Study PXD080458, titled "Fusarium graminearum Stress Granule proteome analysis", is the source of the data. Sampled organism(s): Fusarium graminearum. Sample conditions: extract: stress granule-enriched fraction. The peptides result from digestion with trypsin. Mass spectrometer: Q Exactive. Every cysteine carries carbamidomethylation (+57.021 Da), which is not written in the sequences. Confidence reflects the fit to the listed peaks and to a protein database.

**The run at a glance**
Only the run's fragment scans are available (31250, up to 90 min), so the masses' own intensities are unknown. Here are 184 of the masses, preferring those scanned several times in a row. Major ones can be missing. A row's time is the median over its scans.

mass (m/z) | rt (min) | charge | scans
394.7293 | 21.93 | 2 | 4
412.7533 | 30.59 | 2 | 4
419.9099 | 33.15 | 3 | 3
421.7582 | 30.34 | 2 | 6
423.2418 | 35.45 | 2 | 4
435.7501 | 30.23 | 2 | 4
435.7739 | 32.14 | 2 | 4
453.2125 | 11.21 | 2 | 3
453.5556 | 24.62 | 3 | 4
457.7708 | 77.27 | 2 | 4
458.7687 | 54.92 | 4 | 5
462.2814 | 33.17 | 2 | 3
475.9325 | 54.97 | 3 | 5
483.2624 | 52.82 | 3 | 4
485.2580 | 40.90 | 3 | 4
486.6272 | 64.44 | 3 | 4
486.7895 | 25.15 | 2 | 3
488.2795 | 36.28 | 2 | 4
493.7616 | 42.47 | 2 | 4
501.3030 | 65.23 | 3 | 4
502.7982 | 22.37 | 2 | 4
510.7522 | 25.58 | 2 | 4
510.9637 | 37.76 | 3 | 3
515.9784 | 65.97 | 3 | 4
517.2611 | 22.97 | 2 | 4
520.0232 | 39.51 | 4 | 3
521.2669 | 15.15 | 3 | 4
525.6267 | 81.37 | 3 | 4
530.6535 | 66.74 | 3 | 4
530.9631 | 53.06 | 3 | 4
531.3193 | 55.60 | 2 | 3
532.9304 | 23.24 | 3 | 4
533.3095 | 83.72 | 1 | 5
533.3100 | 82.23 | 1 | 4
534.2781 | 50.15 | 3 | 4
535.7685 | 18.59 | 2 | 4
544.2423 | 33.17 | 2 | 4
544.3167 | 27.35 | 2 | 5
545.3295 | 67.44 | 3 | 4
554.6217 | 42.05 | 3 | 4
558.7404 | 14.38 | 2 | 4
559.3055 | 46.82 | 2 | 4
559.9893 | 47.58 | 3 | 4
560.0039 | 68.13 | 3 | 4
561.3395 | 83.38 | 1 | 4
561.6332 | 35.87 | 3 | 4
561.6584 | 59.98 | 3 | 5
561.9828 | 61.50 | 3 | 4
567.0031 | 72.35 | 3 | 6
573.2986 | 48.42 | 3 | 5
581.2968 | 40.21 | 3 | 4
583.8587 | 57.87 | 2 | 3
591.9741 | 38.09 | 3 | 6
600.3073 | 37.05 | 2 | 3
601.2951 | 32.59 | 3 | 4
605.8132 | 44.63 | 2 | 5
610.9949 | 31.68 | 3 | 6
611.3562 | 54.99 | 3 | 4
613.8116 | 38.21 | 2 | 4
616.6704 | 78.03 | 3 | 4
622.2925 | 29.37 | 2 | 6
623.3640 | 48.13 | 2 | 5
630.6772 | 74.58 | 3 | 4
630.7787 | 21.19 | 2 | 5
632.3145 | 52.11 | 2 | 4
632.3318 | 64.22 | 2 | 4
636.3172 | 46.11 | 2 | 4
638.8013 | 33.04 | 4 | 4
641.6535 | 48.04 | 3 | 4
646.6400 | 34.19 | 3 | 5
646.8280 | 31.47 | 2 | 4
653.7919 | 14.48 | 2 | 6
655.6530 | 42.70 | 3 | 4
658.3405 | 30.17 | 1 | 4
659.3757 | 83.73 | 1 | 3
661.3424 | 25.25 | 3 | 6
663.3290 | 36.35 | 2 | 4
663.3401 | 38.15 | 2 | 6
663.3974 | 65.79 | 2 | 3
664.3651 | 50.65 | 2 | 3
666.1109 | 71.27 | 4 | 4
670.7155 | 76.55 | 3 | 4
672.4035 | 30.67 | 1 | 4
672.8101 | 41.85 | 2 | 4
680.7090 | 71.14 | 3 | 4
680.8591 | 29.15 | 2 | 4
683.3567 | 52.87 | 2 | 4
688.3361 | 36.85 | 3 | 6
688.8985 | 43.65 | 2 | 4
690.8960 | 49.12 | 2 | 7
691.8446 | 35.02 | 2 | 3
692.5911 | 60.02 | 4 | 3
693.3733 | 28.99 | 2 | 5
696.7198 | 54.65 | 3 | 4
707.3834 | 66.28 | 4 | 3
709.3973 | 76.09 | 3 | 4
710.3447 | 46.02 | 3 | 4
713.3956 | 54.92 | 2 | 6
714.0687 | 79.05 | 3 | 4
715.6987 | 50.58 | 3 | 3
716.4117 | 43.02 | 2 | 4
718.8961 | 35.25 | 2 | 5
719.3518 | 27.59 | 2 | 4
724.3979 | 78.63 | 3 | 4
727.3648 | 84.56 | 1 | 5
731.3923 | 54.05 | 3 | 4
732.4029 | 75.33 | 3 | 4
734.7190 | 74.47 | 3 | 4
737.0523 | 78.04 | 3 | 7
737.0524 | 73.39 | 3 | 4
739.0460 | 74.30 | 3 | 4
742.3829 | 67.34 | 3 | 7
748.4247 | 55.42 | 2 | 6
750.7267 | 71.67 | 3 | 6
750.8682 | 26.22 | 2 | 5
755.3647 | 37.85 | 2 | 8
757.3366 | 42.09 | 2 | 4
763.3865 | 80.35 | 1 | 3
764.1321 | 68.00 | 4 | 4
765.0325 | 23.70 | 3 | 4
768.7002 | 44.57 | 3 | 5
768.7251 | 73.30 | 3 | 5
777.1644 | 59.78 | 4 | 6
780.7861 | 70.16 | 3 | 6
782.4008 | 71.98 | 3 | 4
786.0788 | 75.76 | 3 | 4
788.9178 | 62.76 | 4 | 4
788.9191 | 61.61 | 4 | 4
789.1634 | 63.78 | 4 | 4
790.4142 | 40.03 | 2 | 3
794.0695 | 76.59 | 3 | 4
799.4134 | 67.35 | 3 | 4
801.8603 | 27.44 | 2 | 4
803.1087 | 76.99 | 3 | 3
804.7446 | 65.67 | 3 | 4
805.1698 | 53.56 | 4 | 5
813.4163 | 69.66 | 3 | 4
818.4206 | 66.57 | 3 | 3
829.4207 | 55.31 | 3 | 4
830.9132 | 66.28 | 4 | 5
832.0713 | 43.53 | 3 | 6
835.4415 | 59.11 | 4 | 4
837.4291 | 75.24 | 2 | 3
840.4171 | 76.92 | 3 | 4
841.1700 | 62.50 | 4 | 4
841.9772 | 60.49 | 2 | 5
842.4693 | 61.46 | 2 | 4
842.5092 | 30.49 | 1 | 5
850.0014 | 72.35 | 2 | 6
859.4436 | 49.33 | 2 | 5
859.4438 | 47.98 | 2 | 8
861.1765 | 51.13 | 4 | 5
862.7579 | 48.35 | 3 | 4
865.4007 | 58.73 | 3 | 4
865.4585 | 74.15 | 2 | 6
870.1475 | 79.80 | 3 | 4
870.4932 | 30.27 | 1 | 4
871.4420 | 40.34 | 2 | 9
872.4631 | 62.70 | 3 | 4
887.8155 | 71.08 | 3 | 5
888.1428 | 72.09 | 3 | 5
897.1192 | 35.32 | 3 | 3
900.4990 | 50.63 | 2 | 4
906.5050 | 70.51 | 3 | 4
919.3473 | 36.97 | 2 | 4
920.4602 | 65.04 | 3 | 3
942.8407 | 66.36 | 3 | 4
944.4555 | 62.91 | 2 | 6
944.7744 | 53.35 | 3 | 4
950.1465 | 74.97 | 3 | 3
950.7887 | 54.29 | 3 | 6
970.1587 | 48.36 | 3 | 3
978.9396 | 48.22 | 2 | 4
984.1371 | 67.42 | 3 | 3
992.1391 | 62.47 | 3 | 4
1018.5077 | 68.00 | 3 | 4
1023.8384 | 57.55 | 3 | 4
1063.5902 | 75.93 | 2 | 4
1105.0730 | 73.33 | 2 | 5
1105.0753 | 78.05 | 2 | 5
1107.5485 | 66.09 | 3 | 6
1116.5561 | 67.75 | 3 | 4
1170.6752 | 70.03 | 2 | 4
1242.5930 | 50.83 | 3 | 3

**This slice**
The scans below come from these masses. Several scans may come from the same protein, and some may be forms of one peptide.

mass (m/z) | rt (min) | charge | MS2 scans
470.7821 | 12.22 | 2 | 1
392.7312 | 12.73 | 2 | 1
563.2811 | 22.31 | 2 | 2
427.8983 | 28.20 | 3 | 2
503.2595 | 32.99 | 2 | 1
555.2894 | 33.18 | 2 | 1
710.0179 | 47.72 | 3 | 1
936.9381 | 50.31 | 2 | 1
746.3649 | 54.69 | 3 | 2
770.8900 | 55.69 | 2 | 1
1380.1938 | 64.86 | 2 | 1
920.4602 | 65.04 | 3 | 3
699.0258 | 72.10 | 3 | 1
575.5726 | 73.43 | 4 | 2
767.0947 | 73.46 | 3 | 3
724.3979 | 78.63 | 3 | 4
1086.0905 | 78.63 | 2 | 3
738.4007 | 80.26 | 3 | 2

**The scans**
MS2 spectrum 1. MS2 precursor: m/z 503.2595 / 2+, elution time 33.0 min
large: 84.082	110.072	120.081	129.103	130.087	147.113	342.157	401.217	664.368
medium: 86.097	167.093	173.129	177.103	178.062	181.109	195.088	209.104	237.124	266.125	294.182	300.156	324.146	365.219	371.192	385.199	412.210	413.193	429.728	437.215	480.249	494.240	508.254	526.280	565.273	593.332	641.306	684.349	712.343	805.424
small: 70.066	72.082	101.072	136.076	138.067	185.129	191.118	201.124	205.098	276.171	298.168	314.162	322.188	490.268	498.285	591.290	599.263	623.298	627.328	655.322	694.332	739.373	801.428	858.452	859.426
Candidate: FGHALDAFK [near certain, 99%]
Protein: Eukaryotic translation initiation factor 2 subunit alpha (FUG_LOCUS356207, A0A2H3FK64, Gibberella zeae)
Explained peaks: 120.081 is F immonium, 110.072 is H immonium, 147.113 is y1, 129.103 is y1-H2O, 401.217 is y7²⁺, 130.087 is y1-NH3, 664.368 is y6, 84.082 is K-NH3 immonium, 342.157 is b3, 294.182 is y2, 365.219 is y3, 429.728 is y8²⁺, 195.088 is int(GH), 209.104 is int(HA), 712.343 is b7, 593.332 is y5, 413.193 is b4, 641.306 is b6, 300.156 is int(ALD), 437.215 is int(HALD), 480.249 is y4, 266.125 is int(GHA), 86.097 is L/I immonium, 371.192 is int(ALDA), 324.146 is b3-H2O, 167.093 is int(GH-CO), 385.199 is a4, 177.103 is a2, 181.109 is int(HA-CO), 526.280 is b5, 684.349 is a7, 801.428 is y7, 623.298 is b6-H2O, 276.171 is y2-H2O, 205.098 is b2, 314.162 is a3, 858.452 is y8, 694.332 is b7-H2O, 498.285 is a5, 185.129 is int(AL), 322.188 is int(HAL)

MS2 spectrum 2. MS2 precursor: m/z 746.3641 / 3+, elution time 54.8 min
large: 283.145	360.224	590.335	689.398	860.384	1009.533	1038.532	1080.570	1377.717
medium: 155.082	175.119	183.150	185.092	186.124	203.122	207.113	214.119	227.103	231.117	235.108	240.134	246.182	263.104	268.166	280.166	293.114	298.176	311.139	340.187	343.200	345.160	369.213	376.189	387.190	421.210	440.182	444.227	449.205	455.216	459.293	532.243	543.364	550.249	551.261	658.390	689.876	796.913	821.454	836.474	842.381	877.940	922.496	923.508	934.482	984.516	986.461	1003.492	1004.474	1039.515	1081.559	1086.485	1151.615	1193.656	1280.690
Candidate: FYEEKYPEIDSFVMVNVK [near certain, 99%]
Protein: Eukaryotic translation initiation factor 2 subunit alpha (FUG_LOCUS356207, A0A2H3FK64, Gibberella zeae)
Explained peaks: 283.145 is a2, 590.335 is y5, 689.398 is y6, 1377.717 is y12, 860.384 is b6, 360.224 is y3, 1038.532 is y9, 923.508 is y8, 311.139 is b2, 459.293 is y4, 550.249 is int(YEEK), 836.474 is y7, 235.108 is int(SF), 1086.485 is b8, 455.216 is int(PEID), 227.103 is int(PE), 345.160 is int(MVN), 214.119 is int(VN), 444.227 is int(VMVN), 1151.615 is y10, 421.210 is int(EKY), 449.205 is int(DSFV), 440.182 is b3, 207.113 is int(SF-CO), 231.117 is int(VM), 343.200 is y3-NH3, 340.187 is int(PEI), 842.381 is b6-H2O, 246.182 is y2, 186.124 is int(VN-CO), 203.122 is int(VM-CO), 387.190 is int(EEK), 293.114 is int(YE)

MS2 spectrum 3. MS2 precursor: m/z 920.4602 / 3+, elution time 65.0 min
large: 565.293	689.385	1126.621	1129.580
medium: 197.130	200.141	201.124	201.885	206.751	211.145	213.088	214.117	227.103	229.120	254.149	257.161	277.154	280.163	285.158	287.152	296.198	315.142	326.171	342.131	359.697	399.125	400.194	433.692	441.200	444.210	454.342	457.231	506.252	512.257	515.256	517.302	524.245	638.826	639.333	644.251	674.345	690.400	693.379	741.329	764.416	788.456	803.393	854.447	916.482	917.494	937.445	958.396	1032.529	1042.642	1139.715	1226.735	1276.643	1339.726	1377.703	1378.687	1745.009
Candidate: LSITNPEVWNDITFPDEVTAQELK [very likely, 90%]
Protein: Eukaryotic translation initiation factor 2 subunit alpha (FUG_LOCUS356207, A0A2H3FK64, Gibberella zeae)
Explained peaks: 1129.580 is y10, 689.385 is y6, 565.293 is y10²⁺, 1032.529 is y9, 1276.643 is y11, 1377.703 is y12, 326.171 is int(PEV), 917.494 is y8, 803.393 is y14²⁺, 788.456 is y7, 201.124 is b2, 639.333 is y11²⁺ 13C, 854.447 is b8, 441.200 is int(PDEV), 517.302 is y4, 638.826 is y11²⁺, 342.131 is int(PDE), 296.198 is b3-H2O, 444.210 is int(NDIT)

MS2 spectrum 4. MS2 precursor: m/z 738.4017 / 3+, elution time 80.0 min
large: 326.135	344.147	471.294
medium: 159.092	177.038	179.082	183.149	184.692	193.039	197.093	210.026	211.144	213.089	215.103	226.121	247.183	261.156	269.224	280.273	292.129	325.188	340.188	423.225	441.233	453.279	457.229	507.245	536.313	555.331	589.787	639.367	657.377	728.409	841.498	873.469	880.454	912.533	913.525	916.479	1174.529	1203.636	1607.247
Candidate: [Acetyl]-ATEIPLETLYQAIAWPLNK [very likely, 90%]
Protein: Eukaryotic translation initiation factor 2 subunit alpha (FUG_LOCUS356207, A0A2H3FK64, Gibberella zeae)
Explained peaks: 471.294 is y4, 344.147 is b3, 326.135 is b3-H2O, 657.377 is y5, 261.156 is y2, 197.093 is b2-H2O, 340.188 is int(EIP), 728.409 is y6, 441.233 is int(TEIP), 841.498 is y7, 211.144 is int(IP), 457.229 is b4, 912.533 is y8, 159.092 is W immonium, 183.149 is int(IP-CO), 325.188 is int(PLN), 1203.636 is y10, 215.103 is b2, 292.129 is int(YQ), 507.245 is int(ETLY), 453.279 is y4-H2O

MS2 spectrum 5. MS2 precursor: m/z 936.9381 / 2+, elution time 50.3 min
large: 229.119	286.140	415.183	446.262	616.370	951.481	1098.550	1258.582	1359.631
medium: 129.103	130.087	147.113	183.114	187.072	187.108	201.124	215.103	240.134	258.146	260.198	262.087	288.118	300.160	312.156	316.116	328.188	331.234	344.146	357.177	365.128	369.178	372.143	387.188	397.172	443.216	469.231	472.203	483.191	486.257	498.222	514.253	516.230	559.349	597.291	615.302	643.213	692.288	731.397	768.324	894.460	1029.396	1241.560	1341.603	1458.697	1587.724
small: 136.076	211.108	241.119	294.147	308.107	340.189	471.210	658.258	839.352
Candidate: ADVEVTCFGYDGIDAIK [near certain, 99%]
Protein: Eukaryotic translation initiation factor 2 subunit alpha (FUG_LOCUS356207, A0A2H3FK64, Gibberella zeae)
Explained peaks: 1359.631 is y12, 415.183 is b4, 951.481 is y9, 286.140 is b3, 616.370 is y6, 1098.550 is y10, 229.119 is int(VE), 1258.582 is y11, 446.262 is y4, 731.397 is y7, 387.188 is a4, 1458.697 is y13, 201.124 is int(VT), 344.146 is int(DVE), 514.253 is b5, 331.234 is y3, 894.460 is y8, 187.072 is b2, 147.113 is y1, 397.172 is b4-H2O, 262.087 is int(TC), 258.146 is a3, 215.103 is int(DV), 328.188 is int(VEV), 486.257 is a5, 260.198 is y2, 357.177 is int(GIDA), 443.216 is int(DVEV), 615.302 is b6, 187.108 is int(DV-CO), 1241.560 is y11-NH3, 130.087 is y1-NH3, 365.128 is int(CFG), 483.191 is int(FGYD), 129.103 is y1-H2O, 183.114 is int(VT-H2O), 597.291 is b6-H2O, 559.349 is y5, 136.076 is Y immonium, 308.107 is int(CF), 211.108 is int(VE-H2O)

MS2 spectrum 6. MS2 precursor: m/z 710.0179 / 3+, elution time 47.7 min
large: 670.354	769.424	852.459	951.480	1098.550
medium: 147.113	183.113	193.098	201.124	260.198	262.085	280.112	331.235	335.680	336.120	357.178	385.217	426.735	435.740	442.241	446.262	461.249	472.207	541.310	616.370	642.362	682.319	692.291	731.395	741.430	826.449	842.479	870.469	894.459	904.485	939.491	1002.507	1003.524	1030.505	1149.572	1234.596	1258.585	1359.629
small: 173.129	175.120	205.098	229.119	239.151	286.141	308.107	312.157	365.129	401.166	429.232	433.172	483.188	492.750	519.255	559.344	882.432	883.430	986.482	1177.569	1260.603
Against scan 5, this peptide measures about 255.17 Da heavier. The peaks in common include scan 5's y5, y6, y7, y8, y9, y10, y11 and y12. Shifted by that mass: scan 5's b2 to 442.241 (b4 here), b3 to 541.310 (b5 here), b4 to 670.354 (b6 here), b5 to 769.424 (b7 here), b6 to 870.469 (b8 here).
Candidate: VRADVEVTCFGYDGIDAIK [near certain, 99%]
Protein: Eukaryotic translation initiation factor 2 subunit alpha (FUG_LOCUS356207, A0A2H3FK64, Gibberella zeae)
Explained peaks: 670.354 is b6, 951.480 is y9, 769.424 is b7, 1098.550 is y10, 852.459 is b8-H2O, 731.395 is y7, 616.370 is y6, 870.469 is b8, 894.459 is y8, 1030.505 is b9, 442.241 is b4, 446.262 is y4, 541.310 is b5, 741.430 is a7, 1002.507 is a9, 280.112 is int(CF-CO), 147.113 is y1, 1258.585 is y11, 1234.596 is b11, 331.235 is y3, 642.362 is a6, 435.740 is b8²⁺, 262.085 is int(TC), 842.479 is a8, 260.198 is y2, 335.680 is b6²⁺, 357.178 is int(GIDA), 385.217 is b7²⁺, 1359.629 is y12, 183.113 is int(VT-H2O), 336.120 is int(GYD), 426.735 is b8-H2O²⁺, 201.124 is int(VT), 1149.572 is a10, 286.141 is int(ADV), 365.129 is int(CFG), 308.107 is int(CF), 205.098 is int(FG), 1177.569 is b10, 429.232 is y4-NH3, 229.119 is int(VE), 239.151 is b2-NH3, 483.188 is int(FGYD), 401.166 is int(DGID), 173.129 is int(VT-CO), 559.344 is y5

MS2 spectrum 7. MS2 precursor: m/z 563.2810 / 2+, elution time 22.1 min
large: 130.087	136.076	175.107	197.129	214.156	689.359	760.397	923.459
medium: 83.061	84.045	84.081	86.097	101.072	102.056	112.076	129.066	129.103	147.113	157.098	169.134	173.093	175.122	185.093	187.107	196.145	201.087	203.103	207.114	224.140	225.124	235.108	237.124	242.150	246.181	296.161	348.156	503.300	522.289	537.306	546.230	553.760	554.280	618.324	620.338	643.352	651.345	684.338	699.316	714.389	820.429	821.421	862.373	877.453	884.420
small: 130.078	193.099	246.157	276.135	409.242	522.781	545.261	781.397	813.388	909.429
Candidate: QIAEM[Oxidation]GAYVK [very likely, 90%]
Protein: Eukaryotic translation initiation factor 2 subunit alpha (FUG_LOCUS356207, A0A2H3FK64, Gibberella zeae)
Explained peaks: 136.076 is Y immonium, 130.087 is y1-NH3, 214.156 is a2, 147.113 is y1, 84.045 is E-H2O immonium, 884.420 is y8, 129.103 is y1-H2O, 537.306 is y5, 554.280 is parent-H2O²⁺, 86.097 is L/I immonium, 102.056 is E immonium, 699.316 is b7-H2O, 684.338 is y6, 84.081 is K-NH3 immonium, 620.338 is y6-CH4SO, 101.072 is a1, 246.181 is y2, 296.161 is b3-NH3, 862.373 is b8-H2O, 224.140 is b2-H2O, 225.124 is b2-NH3, 242.150 is b2, 813.388 is y7, 409.242 is y3

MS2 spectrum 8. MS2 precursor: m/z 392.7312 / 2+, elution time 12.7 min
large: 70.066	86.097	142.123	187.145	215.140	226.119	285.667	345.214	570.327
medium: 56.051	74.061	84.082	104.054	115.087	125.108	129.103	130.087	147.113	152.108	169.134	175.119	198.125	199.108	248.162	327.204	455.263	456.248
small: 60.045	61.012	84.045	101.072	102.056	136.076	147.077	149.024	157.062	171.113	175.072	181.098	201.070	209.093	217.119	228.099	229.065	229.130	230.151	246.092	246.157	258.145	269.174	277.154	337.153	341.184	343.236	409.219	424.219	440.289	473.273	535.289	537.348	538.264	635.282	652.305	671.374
Candidate: LTPQPTK [near certain, 99%]
Protein: Eukaryotic translation initiation factor 2 subunit alpha (FUG_LOCUS356207, A0A2H3FK64, Gibberella zeae)
Explained peaks: 345.214 is y3, 86.097 is L/I immonium, 187.145 is a2, 285.667 is y5²⁺, 70.066 is P immonium, 215.140 is b2, 570.327 is y5, 226.119 is int(PQ), 147.113 is y1, 74.061 is T immonium, 129.103 is y1-H2O, 199.108 is int(TP), 248.162 is y2, 456.248 is y4-NH3, 327.204 is y3-H2O, 198.125 is int(PQ-CO), 84.082 is K-NH3 immonium, 130.087 is y1-NH3, 455.263 is y4-H2O, 277.154 is y5-NH3²⁺, 424.219 is int(TPQP), 171.113 is int(TP-CO), 181.098 is int(TP-H2O), 84.045 is Q-NH3 immonium, 101.072 is Q immonium, 473.273 is y4, 230.151 is y2-H2O, 671.374 is y6

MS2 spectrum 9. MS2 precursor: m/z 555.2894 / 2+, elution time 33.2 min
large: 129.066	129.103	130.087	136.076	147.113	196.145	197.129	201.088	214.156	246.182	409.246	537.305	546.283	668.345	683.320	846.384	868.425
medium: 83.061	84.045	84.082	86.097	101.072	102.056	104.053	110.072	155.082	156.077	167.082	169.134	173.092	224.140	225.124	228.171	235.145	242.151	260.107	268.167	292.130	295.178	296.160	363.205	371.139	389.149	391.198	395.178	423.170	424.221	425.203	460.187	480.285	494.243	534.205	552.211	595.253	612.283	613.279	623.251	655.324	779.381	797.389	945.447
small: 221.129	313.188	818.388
Against scan 7, the neutral mass is about 15.98 Da lighter. The peaks in common include that scan's b2, y1, y2, y3 and y5. Moved by the same mass: scan 7's y6 to 668.345, y7 to 797.389, y8 to 868.425.
Candidate: QIAEMGAYVK [near certain, 99%]
Protein: Eukaryotic translation initiation factor 2 subunit alpha (FUG_LOCUS356207, A0A2H3FK64, Gibberella zeae)
Explained peaks: 214.156 is a2, 868.425 is y8, 668.345 is y6, 147.113 is y1, 201.088 is int(AE), 537.305 is y5, 136.076 is Y immonium, 546.283 is parent-H2O²⁺, 683.320 is b7-H2O, 846.384 is b8-H2O, 246.182 is y2, 129.103 is y1-H2O, 129.066 is int(GA), 409.246 is y3, 130.087 is y1-NH3, 797.389 is y7, 86.097 is L/I immonium, 84.045 is E-H2O immonium, 296.160 is b3-NH3, 224.140 is b2-H2O, 292.130 is int(GAY), 84.082 is K-NH3 immonium, 102.056 is E immonium, 173.092 is int(AE-CO), 101.072 is a1, 779.381 is y7-H2O, 242.151 is b2, 260.107 is int(MGA), 612.283 is b6-H2O, 425.203 is b4-NH3, 225.124 is b2-NH3, 423.170 is int(MGAY), 424.221 is b4-H2O, 391.198 is int(GAYV), 480.285 is y4, 295.178 is b3-H2O, 389.149 is int(AEMG), 104.053 is M immonium, 945.447 is b9-H2O, 228.171 is y2-H2O, 313.188 is b3

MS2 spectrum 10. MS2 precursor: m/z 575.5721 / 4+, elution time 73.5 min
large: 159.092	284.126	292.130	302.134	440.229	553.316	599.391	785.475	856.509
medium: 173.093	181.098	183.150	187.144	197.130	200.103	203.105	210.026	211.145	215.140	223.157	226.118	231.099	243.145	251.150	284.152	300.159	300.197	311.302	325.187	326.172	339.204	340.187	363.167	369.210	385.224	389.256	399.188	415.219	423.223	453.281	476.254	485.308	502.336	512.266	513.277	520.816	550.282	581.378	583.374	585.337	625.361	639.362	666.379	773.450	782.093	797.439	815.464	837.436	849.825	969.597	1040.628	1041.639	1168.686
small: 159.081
Candidate: ATEIPLETLYQAIAWPLNKK [near certain, 99%]
Protein: Eukaryotic translation initiation factor 2 subunit alpha (FUG_LOCUS356207, A0A2H3FK64, Gibberella zeae)
Explained peaks: 599.391 is y5, 856.509 is y7, 284.126 is b3-H2O, 785.475 is y6, 302.134 is b3, 292.130 is int(YQ), 159.092 is W immonium, 1041.639 is y9 13C, 485.308 is y4-NH3, 1040.628 is y9, 363.167 is int(YQA), 215.140 is int(TL), 211.145 is int(IP), 340.187 is int(EIP), 969.597 is y8, 453.281 is int(PLNK), 415.219 is b4, 1168.686 is y10, 183.150 is int(IP-CO), 173.093 is b2, 389.256 is y3, 512.266 is b5, 187.144 is int(TL-CO), 666.379 is y11²⁺, 325.187 is int(PLN), 625.361 is b6, 502.336 is y4, 476.254 is int(LYQA), 231.099 is int(TE), 773.450 is y13²⁺, 243.145 is int(NK), 520.816 is y9²⁺, 837.436 is b8-H2O, 197.130 is int(TL-H2O), 200.103 is int(QA), 300.197 is y5²⁺, 203.105 is int(TE-CO)

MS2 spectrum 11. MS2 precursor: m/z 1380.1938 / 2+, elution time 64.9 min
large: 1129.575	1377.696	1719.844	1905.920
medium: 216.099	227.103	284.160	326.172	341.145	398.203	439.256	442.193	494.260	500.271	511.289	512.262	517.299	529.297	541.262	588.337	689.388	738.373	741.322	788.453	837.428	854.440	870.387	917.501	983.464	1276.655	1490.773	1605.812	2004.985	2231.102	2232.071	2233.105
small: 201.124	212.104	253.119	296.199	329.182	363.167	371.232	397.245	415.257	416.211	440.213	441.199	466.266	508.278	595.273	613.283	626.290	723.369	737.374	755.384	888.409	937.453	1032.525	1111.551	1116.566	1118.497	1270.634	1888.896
Same neutral mass as scan 3, at another charge and at about the same time. The peaks in common include scan 3's y4, y6, y7, y8, y9, y10, y11 and y12.
Candidate: LSITNPEVWNDITFPDEVTAQELK [near certain, 99%]
Protein: Eukaryotic translation initiation factor 2 subunit alpha (FUG_LOCUS356207, A0A2H3FK64, Gibberella zeae)
Explained peaks: 1129.575 is y10, 1377.696 is y12, 1905.920 is y16, 1719.844 is y15, 689.388 is y6, 1276.655 is y11, 326.172 is int(PEV), 227.103 is int(PE), 1490.773 is y13, 741.322 is int(PEVWND), 2231.102 is y19, 588.337 is y5, 738.373 is b7-NH3, 917.501 is y8, 1605.812 is y14, 512.262 is b5-NH3, 788.453 is y7, 517.299 is y4, 2004.985 is y17, 511.289 is b5-H2O, 529.297 is b5, 442.193 is int(TNPE), 341.145 is int(NPE), 216.099 is int(TN), 500.271 is y4-NH3, 837.428 is b8-NH3, 1888.896 is y16-NH3, 441.199 is int(PDEV), 397.245 is b4-H2O, 296.199 is b3-H2O, 371.232 is y3-H2O, 613.283 is int(PDEVTA), 415.257 is b4, 440.213 is int(NPEV), 212.104 is int(NP), 201.124 is b2, 755.384 is b7, 329.182 is int(ITN), 1111.551 is y10-H2O, 737.374 is b7-H2O, 1032.525 is y9

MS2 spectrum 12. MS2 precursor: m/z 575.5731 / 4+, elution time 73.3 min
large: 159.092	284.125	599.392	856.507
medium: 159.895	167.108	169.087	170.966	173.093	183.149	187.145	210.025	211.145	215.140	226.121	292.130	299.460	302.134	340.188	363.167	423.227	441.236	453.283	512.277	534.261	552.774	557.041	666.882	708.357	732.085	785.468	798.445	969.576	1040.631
The same precursor as scan 10 and at about the same time. Shared peaks include scan 10's b2, b3, b5, y5, y6, y7, y8 and y9.
Candidate: ATEIPLETLYQAIAWPLNKK [very likely, 90%]
Protein: Eukaryotic translation initiation factor 2 subunit alpha (FUG_LOCUS356207, A0A2H3FK64, Gibberella zeae)
Explained peaks: 599.392 is y5, 284.125 is b3-H2O, 856.507 is y7, 159.092 is W immonium, 1040.631 is y9, 340.188 is int(EIP), 292.130 is int(YQ), 363.167 is int(YQA), 969.576 is y8, 512.277 is b5, 183.149 is int(IP-CO), 302.134 is b3, 453.283 is int(PLNK), 785.468 is y6, 187.145 is int(TL-CO), 211.145 is int(IP), 441.236 is int(TEIP), 173.093 is b2, 215.140 is int(TL)

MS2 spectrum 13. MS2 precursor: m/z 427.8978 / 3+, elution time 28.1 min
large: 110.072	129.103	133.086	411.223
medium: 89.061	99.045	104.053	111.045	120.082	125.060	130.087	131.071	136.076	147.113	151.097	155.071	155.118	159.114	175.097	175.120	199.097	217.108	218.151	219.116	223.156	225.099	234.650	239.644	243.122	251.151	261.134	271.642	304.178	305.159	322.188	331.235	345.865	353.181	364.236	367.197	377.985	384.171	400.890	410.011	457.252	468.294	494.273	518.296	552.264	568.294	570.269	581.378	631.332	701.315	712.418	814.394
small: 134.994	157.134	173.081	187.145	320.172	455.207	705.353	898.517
Candidate: M[Oxidation]VHSVMIHLAK [near certain, 99%]
Protein: Eukaryotic translation initiation factor 2 subunit alpha (FUG_LOCUS356207, A0A2H3FK64, Gibberella zeae)
Explained peaks: 110.072 is H immonium, 129.103 is y1-H2O, 219.116 is a2, 147.113 is y1, 130.087 is y1-NH3, 468.294 is y4, 218.151 is y2, 331.235 is y3, 104.053 is M immonium, 234.650 is y4²⁺, 712.418 is y6, 701.315 is b6, 345.865 is y9³⁺, 570.269 is b5, 518.296 is y9²⁺, 814.394 is b7, 552.264 is b5-H2O, 384.171 is b3, 568.294 is b10²⁺, 364.236 is int(IHL), 322.188 is int(HLA), 581.378 is y5, 898.517 is y8, 320.172 is b3-CH4SO, 455.207 is int(HSVM)

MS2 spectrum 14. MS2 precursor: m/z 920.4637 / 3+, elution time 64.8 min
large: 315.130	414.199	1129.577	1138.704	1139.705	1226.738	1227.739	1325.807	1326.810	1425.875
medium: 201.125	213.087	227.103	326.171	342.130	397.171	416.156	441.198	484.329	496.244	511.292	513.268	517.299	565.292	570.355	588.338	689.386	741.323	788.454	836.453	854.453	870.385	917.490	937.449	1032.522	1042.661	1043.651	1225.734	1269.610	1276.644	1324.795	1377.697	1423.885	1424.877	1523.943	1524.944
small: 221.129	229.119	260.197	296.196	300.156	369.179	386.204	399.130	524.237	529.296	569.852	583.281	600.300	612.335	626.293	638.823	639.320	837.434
Same neutral mass as scan 11, at another charge and at about the same time. Shared peaks include scan 11's y5, y6, y7, y8, y9, y10, y11 and y12.
Candidate: LSITNPEVWNDITFPDEVTAQELK [near certain, 99%]
Protein: Eukaryotic translation initiation factor 2 subunit alpha (FUG_LOCUS356207, A0A2H3FK64, Gibberella zeae)
Explained peaks: 1129.577 is y10, 565.292 is y10²⁺, 741.323 is int(PEVWND), 689.386 is y6, 1377.697 is y12, 1032.522 is y9, 1276.644 is y11, 342.130 is int(PDE), 588.338 is y5, 917.490 is y8, 788.454 is y7, 441.198 is int(PDEV), 1269.610 is b11, 517.299 is y4, 854.453 is b8, 416.156 is int(WND), 326.171 is int(PEV), 511.292 is b5-H2O, 201.125 is b2, 836.453 is b8-H2O, 296.196 is b3-H2O, 639.320 is y11²⁺ 13C, 837.434 is b8-NH3, 638.823 is y11²⁺, 529.296 is b5, 626.293 is int(PEVWN), 260.197 is y2
Probably mixed in: NAEVVVSPPALYLPLVR (2+), giving 315.130 is b3, 414.199 is b4, 484.329 is y4, 513.268 is b5, 612.335 is b6, 1138.704 is y10, 1225.734 is y11, 1324.795 is y12

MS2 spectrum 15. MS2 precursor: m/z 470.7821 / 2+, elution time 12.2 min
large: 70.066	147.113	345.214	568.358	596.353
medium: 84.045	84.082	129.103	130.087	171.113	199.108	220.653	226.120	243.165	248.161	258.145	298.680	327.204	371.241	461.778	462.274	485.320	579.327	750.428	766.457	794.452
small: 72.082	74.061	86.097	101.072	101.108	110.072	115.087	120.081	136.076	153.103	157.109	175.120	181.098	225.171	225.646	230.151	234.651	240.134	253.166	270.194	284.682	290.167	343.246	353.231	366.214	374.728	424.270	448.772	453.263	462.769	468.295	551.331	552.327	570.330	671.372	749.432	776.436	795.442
Against scan 8, this peptide measures about 156.10 Da heavier. The peaks in common include that scan's y1, y2, y3, y5 and y6. Shifted by that mass: scan 8's b2 to 371.241 (b3 here).
Candidate: RLTPQPTK [near certain, 99%]
Protein: Eukaryotic translation initiation factor 2 subunit alpha (FUG_LOCUS356207, A0A2H3FK64, Gibberella zeae)
Explained peaks: 596.353 is b5, 70.066 is P immonium, 345.214 is y3, 147.113 is y1, 568.358 is a5, 129.103 is y1-H2O, 371.241 is b3, 84.082 is K-NH3 immonium, 130.087 is y1-NH3, 84.045 is Q-NH3 immonium, 248.161 is y2, 199.108 is int(TP), 461.778 is parent-H2O²⁺, 171.113 is int(TP-CO), 462.274 is parent-NH3²⁺, 226.120 is int(PQ), 327.204 is y3-H2O, 298.680 is b5²⁺, 794.452 is b7, 766.457 is a7, 579.327 is b5-NH3, 230.151 is y2-H2O, 234.651 is b4²⁺, 270.194 is b2, 353.231 is b3-H2O, 225.646 is b4-H2O²⁺, 86.097 is L/I immonium, 101.108 is K immonium, 570.330 is y5, 181.098 is int(TP-H2O), 101.072 is Q immonium, 468.295 is b4, 343.246 is a3, 74.061 is T immonium, 776.436 is b7-H2O, 671.372 is y6, 290.167 is b5-NH3²⁺, 253.166 is b2-NH3

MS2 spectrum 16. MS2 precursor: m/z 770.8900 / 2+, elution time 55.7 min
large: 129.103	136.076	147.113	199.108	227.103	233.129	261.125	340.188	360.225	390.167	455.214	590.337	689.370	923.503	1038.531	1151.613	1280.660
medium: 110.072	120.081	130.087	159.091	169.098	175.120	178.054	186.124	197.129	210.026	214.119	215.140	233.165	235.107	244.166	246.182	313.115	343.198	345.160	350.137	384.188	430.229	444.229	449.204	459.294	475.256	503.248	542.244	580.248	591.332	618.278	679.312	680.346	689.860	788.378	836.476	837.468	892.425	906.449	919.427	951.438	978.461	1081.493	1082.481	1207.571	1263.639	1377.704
Against scan 2, the neutral mass is about 696.31 Da lighter. The peaks in common include scan 2's y3, y4, y5, y7, y8, y9, y10 and y12.
Candidate: YPEIDSFVMVNVK [near certain, 99%]
Protein: Eukaryotic translation initiation factor 2 subunit alpha (FUG_LOCUS356207, A0A2H3FK64, Gibberella zeae)
Explained peaks: 227.103 is int(PE), 136.076 is Y immonium, 1038.531 is y9, 390.167 is b3, 233.129 is a2, 1151.613 is y10, 360.225 is y3, 261.125 is b2, 199.108 is int(PE-CO), 147.113 is y1, 1280.660 is y11, 590.337 is y5, 129.103 is y1-H2O, 455.214 is int(PEID), 923.503 is y8, 340.188 is int(PEI), 120.081 is F immonium, 459.294 is y4, 246.182 is y2, 130.087 is y1-NH3, 836.476 is y7, 449.204 is int(DSFV), 475.256 is a4, 503.248 is b4, 343.198 is y3-NH3, 214.119 is int(VN), 951.438 is b8, 345.160 is int(MVN), 1082.481 is b9, 618.278 is b5, 186.124 is int(VN-CO), 1377.704 is y12, 444.229 is int(VMVN), 350.137 is int(DSF), 542.244 is int(PEIDS), 235.107 is int(SF), 1263.639 is y11-NH3

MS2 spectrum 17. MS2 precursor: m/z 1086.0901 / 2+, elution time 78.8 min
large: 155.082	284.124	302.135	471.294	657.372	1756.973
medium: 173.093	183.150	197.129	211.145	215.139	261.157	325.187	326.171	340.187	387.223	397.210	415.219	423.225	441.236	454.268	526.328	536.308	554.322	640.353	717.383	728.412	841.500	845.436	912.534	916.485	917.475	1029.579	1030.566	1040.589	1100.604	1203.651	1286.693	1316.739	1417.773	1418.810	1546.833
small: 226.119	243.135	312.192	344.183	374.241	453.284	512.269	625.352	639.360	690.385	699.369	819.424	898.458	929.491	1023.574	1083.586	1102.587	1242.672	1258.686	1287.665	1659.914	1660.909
Relative to scan 4, the neutral mass is about 42.02 Da lighter. Shared peaks include that scan's y2, y4, y5, y6, y7, y8 and y10. Moved by the same mass: that scan's b3 to 302.135, b4 to 415.219.
Candidate: ATEIPLETLYQAIAWPLNK [near certain, 99%]
Protein: Eukaryotic translation initiation factor 2 subunit alpha (FUG_LOCUS356207, A0A2H3FK64, Gibberella zeae)
Explained peaks: 471.294 is y4, 284.124 is b3-H2O, 302.135 is b3, 1756.973 is y15, 657.372 is y5, 155.082 is b2-H2O, 728.412 is y6, 1203.651 is y10, 340.187 is int(EIP), 261.157 is y2, 211.145 is int(IP), 183.150 is int(IP-CO), 912.534 is y8, 1417.773 is y12, 841.500 is y7, 1040.589 is y9, 554.322 is int(PLETL), 441.236 is int(TEIP), 173.093 is b2, 717.383 is int(PLETLY), 325.187 is int(PLN), 1316.739 is y11, 387.223 is a4, 397.210 is b4-H2O, 197.129 is int(TL-H2O), 1546.833 is y13, 415.219 is b4, 454.268 is y4-NH3, 326.171 is int(TEI-H2O), 215.139 is int(TL), 640.353 is y5-NH3, 512.269 is b5, 243.135 is int(EI), 1023.574 is y9-NH3, 1660.909 is y14 13C, 625.352 is b6, 344.183 is int(TEI), 1659.914 is y14, 453.284 is y4-H2O, 374.241 is y3

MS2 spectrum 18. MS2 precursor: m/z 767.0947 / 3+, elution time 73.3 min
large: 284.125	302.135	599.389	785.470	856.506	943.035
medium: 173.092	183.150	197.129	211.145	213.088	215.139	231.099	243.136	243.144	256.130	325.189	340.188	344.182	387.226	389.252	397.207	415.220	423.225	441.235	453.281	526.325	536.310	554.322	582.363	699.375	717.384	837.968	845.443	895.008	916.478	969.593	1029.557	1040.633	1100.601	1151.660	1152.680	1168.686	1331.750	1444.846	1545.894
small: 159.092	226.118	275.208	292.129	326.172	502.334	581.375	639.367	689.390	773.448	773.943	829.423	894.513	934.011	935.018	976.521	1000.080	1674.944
The same neutral mass as scan 12, at another charge and at about the same time. Recurring here: scan 12's b2, b3, y5, y6, y7, y8 and y9.
Candidate: ATEIPLETLYQAIAWPLNKK [near certain, 99%]
Protein: Eukaryotic translation initiation factor 2 subunit alpha (FUG_LOCUS356207, A0A2H3FK64, Gibberella zeae)
Explained peaks: 284.125 is b3-H2O, 599.389 is y5, 302.135 is b3, 943.035 is y16²⁺, 856.506 is y7, 785.470 is y6, 340.188 is int(EIP), 1331.750 is y11, 1040.633 is y9, 211.145 is int(IP), 183.150 is int(IP-CO), 1168.686 is y10, 969.593 is y8, 441.235 is int(TEIP), 173.092 is b2, 554.322 is int(PLETL), 453.281 is int(PLNK), 215.139 is int(TL), 1545.894 is y13, 717.384 is int(PLETLY), 389.252 is y3, 197.129 is int(TL-H2O), 231.099 is int(TE), 325.189 is int(PLN), 1444.846 is y12, 387.226 is a4, 397.207 is b4-H2O, 837.968 is y14²⁺, 415.220 is b4, 582.363 is y5-NH3, 344.182 is int(TEI), 895.008 is y15²⁺ 13C, 213.088 is int(TE-H2O), 1151.660 is y10-NH3, 243.136 is int(EI), 243.144 is int(NK), 894.513 is y15²⁺, 159.092 is W immonium, 326.172 is int(TEI-H2O), 292.129 is int(YQ), 773.943 is y13²⁺ 13C, 502.334 is y4, 275.208 is y2, 773.448 is y13²⁺

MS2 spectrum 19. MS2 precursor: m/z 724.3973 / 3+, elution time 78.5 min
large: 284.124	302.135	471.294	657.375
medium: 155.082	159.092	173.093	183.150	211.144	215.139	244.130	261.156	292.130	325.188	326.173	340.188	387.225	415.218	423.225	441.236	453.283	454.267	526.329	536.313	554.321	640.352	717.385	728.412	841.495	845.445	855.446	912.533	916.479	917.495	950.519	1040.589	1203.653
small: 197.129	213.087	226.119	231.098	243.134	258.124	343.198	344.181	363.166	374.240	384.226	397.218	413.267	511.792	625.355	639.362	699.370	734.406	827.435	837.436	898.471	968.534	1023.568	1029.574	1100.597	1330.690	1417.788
The same neutral mass as scan 17, in a different charge state and at about the same time. The peaks in common include that scan's y4, y5, y6, y7, y8, y9, y10 and y12.
Candidate: ATEIPLETLYQAIAWPLNK [near certain, 99%]
Protein: Eukaryotic translation initiation factor 2 subunit alpha (FUG_LOCUS356207, A0A2H3FK64, Gibberella zeae)
Explained peaks: 471.294 is y4, 284.124 is b3-H2O, 657.375 is y5, 302.135 is b3, 728.412 is y6, 261.156 is y2, 155.082 is b2-H2O, 340.188 is int(EIP), 211.144 is int(IP), 183.150 is int(IP-CO), 841.495 is y7, 912.533 is y8, 159.092 is W immonium, 441.236 is int(TEIP), 454.267 is y4-NH3, 1203.653 is y10, 554.321 is int(PLETL), 292.130 is int(YQ), 173.093 is b2, 415.218 is b4, 717.385 is int(PLETLY), 387.225 is a4, 325.188 is int(PLN), 640.352 is y5-NH3, 1040.589 is y9, 215.139 is int(TL), 453.283 is y4-H2O, 326.173 is int(TEI-H2O), 855.446 is b8, 244.130 is y2-NH3, 950.519 is b9-H2O, 258.124 is int(AW), 374.240 is y3, 197.129 is int(TL-H2O), 837.436 is b8-H2O, 1023.568 is y9-NH3, 344.181 is int(TEI), 213.087 is int(TE-H2O), 363.166 is int(YQA), 243.134 is int(EI), 968.534 is b9, 1417.788 is y12, 231.098 is int(TE), 1330.690 is b12, 625.355 is b6, 384.226 is int(QAIA)

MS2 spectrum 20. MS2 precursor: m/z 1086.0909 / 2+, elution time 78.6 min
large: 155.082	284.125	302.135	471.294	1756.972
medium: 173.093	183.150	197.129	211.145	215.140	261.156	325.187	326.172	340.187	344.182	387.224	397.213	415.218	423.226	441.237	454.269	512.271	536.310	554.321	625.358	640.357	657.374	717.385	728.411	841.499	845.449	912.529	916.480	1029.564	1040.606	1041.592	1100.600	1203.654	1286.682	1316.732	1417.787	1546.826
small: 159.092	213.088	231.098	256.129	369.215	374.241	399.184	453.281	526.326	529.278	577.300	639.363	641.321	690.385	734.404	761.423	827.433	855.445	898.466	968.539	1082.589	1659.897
Same precursor as scan 17 and at about the same time. Recurring here: that scan's y8, y9, y10, y11, y12, y13, y14 and y15.
Candidate: ATEIPLETLYQAIAWPLNK [near certain, 99%]
Protein: Eukaryotic translation initiation factor 2 subunit alpha (FUG_LOCUS356207, A0A2H3FK64, Gibberella zeae)
Explained peaks: 471.294 is y4, 284.125 is b3-H2O, 302.135 is b3, 1756.972 is y15, 155.082 is b2-H2O, 657.374 is y5, 728.411 is y6, 340.187 is int(EIP), 1203.654 is y10, 261.156 is y2, 183.150 is int(IP-CO), 211.145 is int(IP), 441.237 is int(TEIP), 554.321 is int(PLETL), 912.529 is y8, 841.499 is y7, 1417.787 is y12, 325.187 is int(PLN), 173.093 is b2, 1040.606 is y9, 717.385 is int(PLETLY), 1316.732 is y11, 387.224 is a4, 415.218 is b4, 454.269 is y4-NH3, 1546.826 is y13, 397.213 is b4-H2O, 512.271 is b5, 197.129 is int(TL-H2O), 326.172 is int(TEI-H2O), 625.358 is b6, 215.140 is int(TL), 640.357 is y5-NH3, 344.182 is int(TEI), 213.088 is int(TE-H2O), 1659.897 is y14, 453.281 is y4-H2O, 855.445 is b8, 159.092 is W immonium, 374.241 is y3, 231.098 is int(TE), 968.539 is b9

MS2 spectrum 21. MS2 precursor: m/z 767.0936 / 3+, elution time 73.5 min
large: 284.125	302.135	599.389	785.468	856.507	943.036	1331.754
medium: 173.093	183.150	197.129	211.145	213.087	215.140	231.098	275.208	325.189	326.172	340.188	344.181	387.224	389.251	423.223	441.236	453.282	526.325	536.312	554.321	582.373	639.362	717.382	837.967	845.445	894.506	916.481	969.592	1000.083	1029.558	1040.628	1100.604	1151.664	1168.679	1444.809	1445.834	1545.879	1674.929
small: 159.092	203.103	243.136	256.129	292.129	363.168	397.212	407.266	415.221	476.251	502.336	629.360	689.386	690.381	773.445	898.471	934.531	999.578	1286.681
Same neutral mass as scan 10, at another charge and at about the same time. Shared peaks include that scan's y4, y5, y6, y7, y8, y9, y10 and y13²⁺.
Candidate: ATEIPLETLYQAIAWPLNKK [near certain, 99%]
Protein: Eukaryotic translation initiation factor 2 subunit alpha (FUG_LOCUS356207, A0A2H3FK64, Gibberella zeae)
Explained peaks: 284.125 is b3-H2O, 599.389 is y5, 302.135 is b3, 943.036 is y16²⁺, 856.507 is y7, 1331.754 is y11, 785.468 is y6, 340.188 is int(EIP), 1040.628 is y9, 211.145 is int(IP), 969.592 is y8, 183.150 is int(IP-CO), 441.236 is int(TEIP), 453.282 is int(PLNK), 173.093 is b2, 1168.679 is y10, 554.321 is int(PLETL), 389.251 is y3, 1545.879 is y13, 717.382 is int(PLETLY), 325.189 is int(PLN), 1151.664 is y10-NH3, 215.140 is int(TL), 197.129 is int(TL-H2O), 387.224 is a4, 231.098 is int(TE), 344.181 is int(TEI), 275.208 is y2, 1674.929 is y14, 837.967 is y14²⁺, 213.087 is int(TE-H2O), 326.172 is int(TEI-H2O), 894.506 is y15²⁺, 1000.083 is y17²⁺ 13C, 159.092 is W immonium, 292.129 is int(YQ), 243.136 is int(EI), 415.221 is b4, 397.212 is b4-H2O, 502.336 is y4, 773.445 is y13²⁺, 999.578 is y17²⁺, 934.531 is y16-NH3²⁺, 476.251 is int(LYQA), 203.103 is int(TE-CO), 363.168 is int(YQA)

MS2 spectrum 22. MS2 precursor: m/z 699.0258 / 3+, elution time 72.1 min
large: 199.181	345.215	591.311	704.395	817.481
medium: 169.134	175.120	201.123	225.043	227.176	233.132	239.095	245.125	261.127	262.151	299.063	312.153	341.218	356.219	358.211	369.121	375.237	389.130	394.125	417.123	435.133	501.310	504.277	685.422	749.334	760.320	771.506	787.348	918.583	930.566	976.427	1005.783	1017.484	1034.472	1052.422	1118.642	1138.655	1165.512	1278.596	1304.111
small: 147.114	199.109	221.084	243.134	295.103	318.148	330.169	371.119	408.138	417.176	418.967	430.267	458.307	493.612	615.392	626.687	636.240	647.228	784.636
Candidate: LLEYDDIDGMILLSELSR [near certain, 99%]
Protein: Eukaryotic translation initiation factor 2 subunit alpha (FUG_LOCUS356207, A0A2H3FK64, Gibberella zeae)
Explained peaks: 591.311 is y5, 704.395 is y6, 817.481 is y7, 199.181 is a2, 227.176 is b2, 504.277 is y4, 375.237 is y3, 1034.472 is b9, 1165.512 is b10, 930.566 is y8, 262.151 is y2, 175.120 is y1, 749.334 is b6, 245.125 is y2-NH3, 394.125 is int(YDD), 356.219 is b3, 1278.596 is b11, 201.123 is int(LS), 358.211 is y3-NH3, 330.169 is int(LSE), 243.134 is int(LE)

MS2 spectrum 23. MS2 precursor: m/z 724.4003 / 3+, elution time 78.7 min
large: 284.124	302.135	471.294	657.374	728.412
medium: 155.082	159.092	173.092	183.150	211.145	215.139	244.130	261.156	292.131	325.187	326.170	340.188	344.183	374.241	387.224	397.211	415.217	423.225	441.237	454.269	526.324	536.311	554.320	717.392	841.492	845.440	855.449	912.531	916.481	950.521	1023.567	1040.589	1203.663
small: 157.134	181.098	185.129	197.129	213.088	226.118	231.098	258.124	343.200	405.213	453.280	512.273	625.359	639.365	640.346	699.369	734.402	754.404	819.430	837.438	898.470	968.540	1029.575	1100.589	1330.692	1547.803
Same precursor as scan 19 and at about the same time. Shared peaks include scan 19's y3, y4, y5, y6, y7, y8, y9 and y10.
Candidate: ATEIPLETLYQAIAWPLNK [very likely, 90%]
Protein: Eukaryotic translation initiation factor 2 subunit alpha (FUG_LOCUS356207, A0A2H3FK64, Gibberella zeae)
Explained peaks: 471.294 is y4, 284.124 is b3-H2O, 657.374 is y5, 302.135 is b3, 728.412 is y6, 261.156 is y2, 155.082 is b2-H2O, 340.188 is int(EIP), 912.531 is y8, 183.150 is int(IP-CO), 211.145 is int(IP), 441.237 is int(TEIP), 841.492 is y7, 554.320 is int(PLETL), 159.092 is W immonium, 173.092 is b2, 325.187 is int(PLN), 387.224 is a4, 1040.589 is y9, 1203.663 is y10, 454.269 is y4-NH3, 326.170 is int(TEI-H2O), 292.131 is int(YQ), 855.449 is b8, 415.217 is b4, 397.211 is b4-H2O, 950.521 is b9-H2O, 344.183 is int(TEI), 215.139 is int(TL), 1023.567 is y9-NH3, 244.130 is y2-NH3, 374.241 is y3, 258.124 is int(AW), 231.098 is int(TE), 837.438 is b8-H2O, 197.129 is int(TL-H2O), 453.280 is y4-H2O, 157.134 is int(AI-CO), 968.540 is b9, 185.129 is int(AI), 625.359 is b6, 213.088 is int(TE-H2O), 512.273 is b5, 640.346 is y5-NH3, 1330.692 is b12, 754.404 is b7, 405.213 is int(LYQ)

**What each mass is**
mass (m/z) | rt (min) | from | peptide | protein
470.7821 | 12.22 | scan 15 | RLTPQPTK | Eukaryotic translation initiation factor 2 subunit alpha (A0A2H3FK64)
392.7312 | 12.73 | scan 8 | LTPQPTK | Eukaryotic translation initiation factor 2 subunit alpha (A0A2H3FK64)
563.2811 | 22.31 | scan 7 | QIAEM[Oxidation]GAYVK | Eukaryotic translation initiation factor 2 subunit alpha (A0A2H3FK64)
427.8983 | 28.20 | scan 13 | M[Oxidation]VHSVMIHLAK | Eukaryotic translation initiation factor 2 subunit alpha (A0A2H3FK64)
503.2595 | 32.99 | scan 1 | FGHALDAFK | Eukaryotic translation initiation factor 2 subunit alpha (A0A2H3FK64)
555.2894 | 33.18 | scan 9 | QIAEMGAYVK | Eukaryotic translation initiation factor 2 subunit alpha (A0A2H3FK64)
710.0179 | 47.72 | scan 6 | VRADVEVTCFGYDGIDAIK | Eukaryotic translation initiation factor 2 subunit alpha (A0A2H3FK64)
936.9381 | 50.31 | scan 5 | ADVEVTCFGYDGIDAIK | Eukaryotic translation initiation factor 2 subunit alpha (A0A2H3FK64)
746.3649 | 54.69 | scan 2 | FYEEKYPEIDSFVMVNVK | Eukaryotic translation initiation factor 2 subunit alpha (A0A2H3FK64)
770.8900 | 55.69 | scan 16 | YPEIDSFVMVNVK | Eukaryotic translation initiation factor 2 subunit alpha (A0A2H3FK64)
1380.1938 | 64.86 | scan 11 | LSITNPEVWNDITFPDEVTAQELK | Eukaryotic translation initiation factor 2 subunit alpha (A0A2H3FK64)
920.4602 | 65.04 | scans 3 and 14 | LSITNPEVWNDITFPDEVTAQELK | Eukaryotic translation initiation factor 2 subunit alpha (A0A2H3FK64)
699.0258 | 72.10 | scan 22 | LLEYDDIDGMILLSELSR | Eukaryotic translation initiation factor 2 subunit alpha (A0A2H3FK64)
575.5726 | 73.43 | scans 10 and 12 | ATEIPLETLYQAIAWPLNKK | Eukaryotic translation initiation factor 2 subunit alpha (A0A2H3FK64)
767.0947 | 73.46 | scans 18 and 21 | ATEIPLETLYQAIAWPLNKK | Eukaryotic translation initiation factor 2 subunit alpha (A0A2H3FK64)
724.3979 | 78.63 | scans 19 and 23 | ATEIPLETLYQAIAWPLNK | Eukaryotic translation initiation factor 2 subunit alpha (A0A2H3FK64)
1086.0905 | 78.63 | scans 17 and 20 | ATEIPLETLYQAIAWPLNK | Eukaryotic translation initiation factor 2 subunit alpha (A0A2H3FK64)
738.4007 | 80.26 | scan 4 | [Acetyl]-ATEIPLETLYQAIAWPLNK | Eukaryotic translation initiation factor 2 subunit alpha (A0A2H3FK64)

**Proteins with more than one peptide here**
- Scans 1, 2, 3, 4, 5, 6, 7, 8, 9, 10, 11, 12, 13, 14, 15, 16, 17, 18, 19, 20, 21, 22 and 23: 13 peptides of Eukaryotic translation initiation factor 2 subunit alpha (FUG_LOCUS356207, A0A2H3FK64, Gibberella zeae). These scans cover residues 8-53, 107-170 and 176-202 of its 310 residues.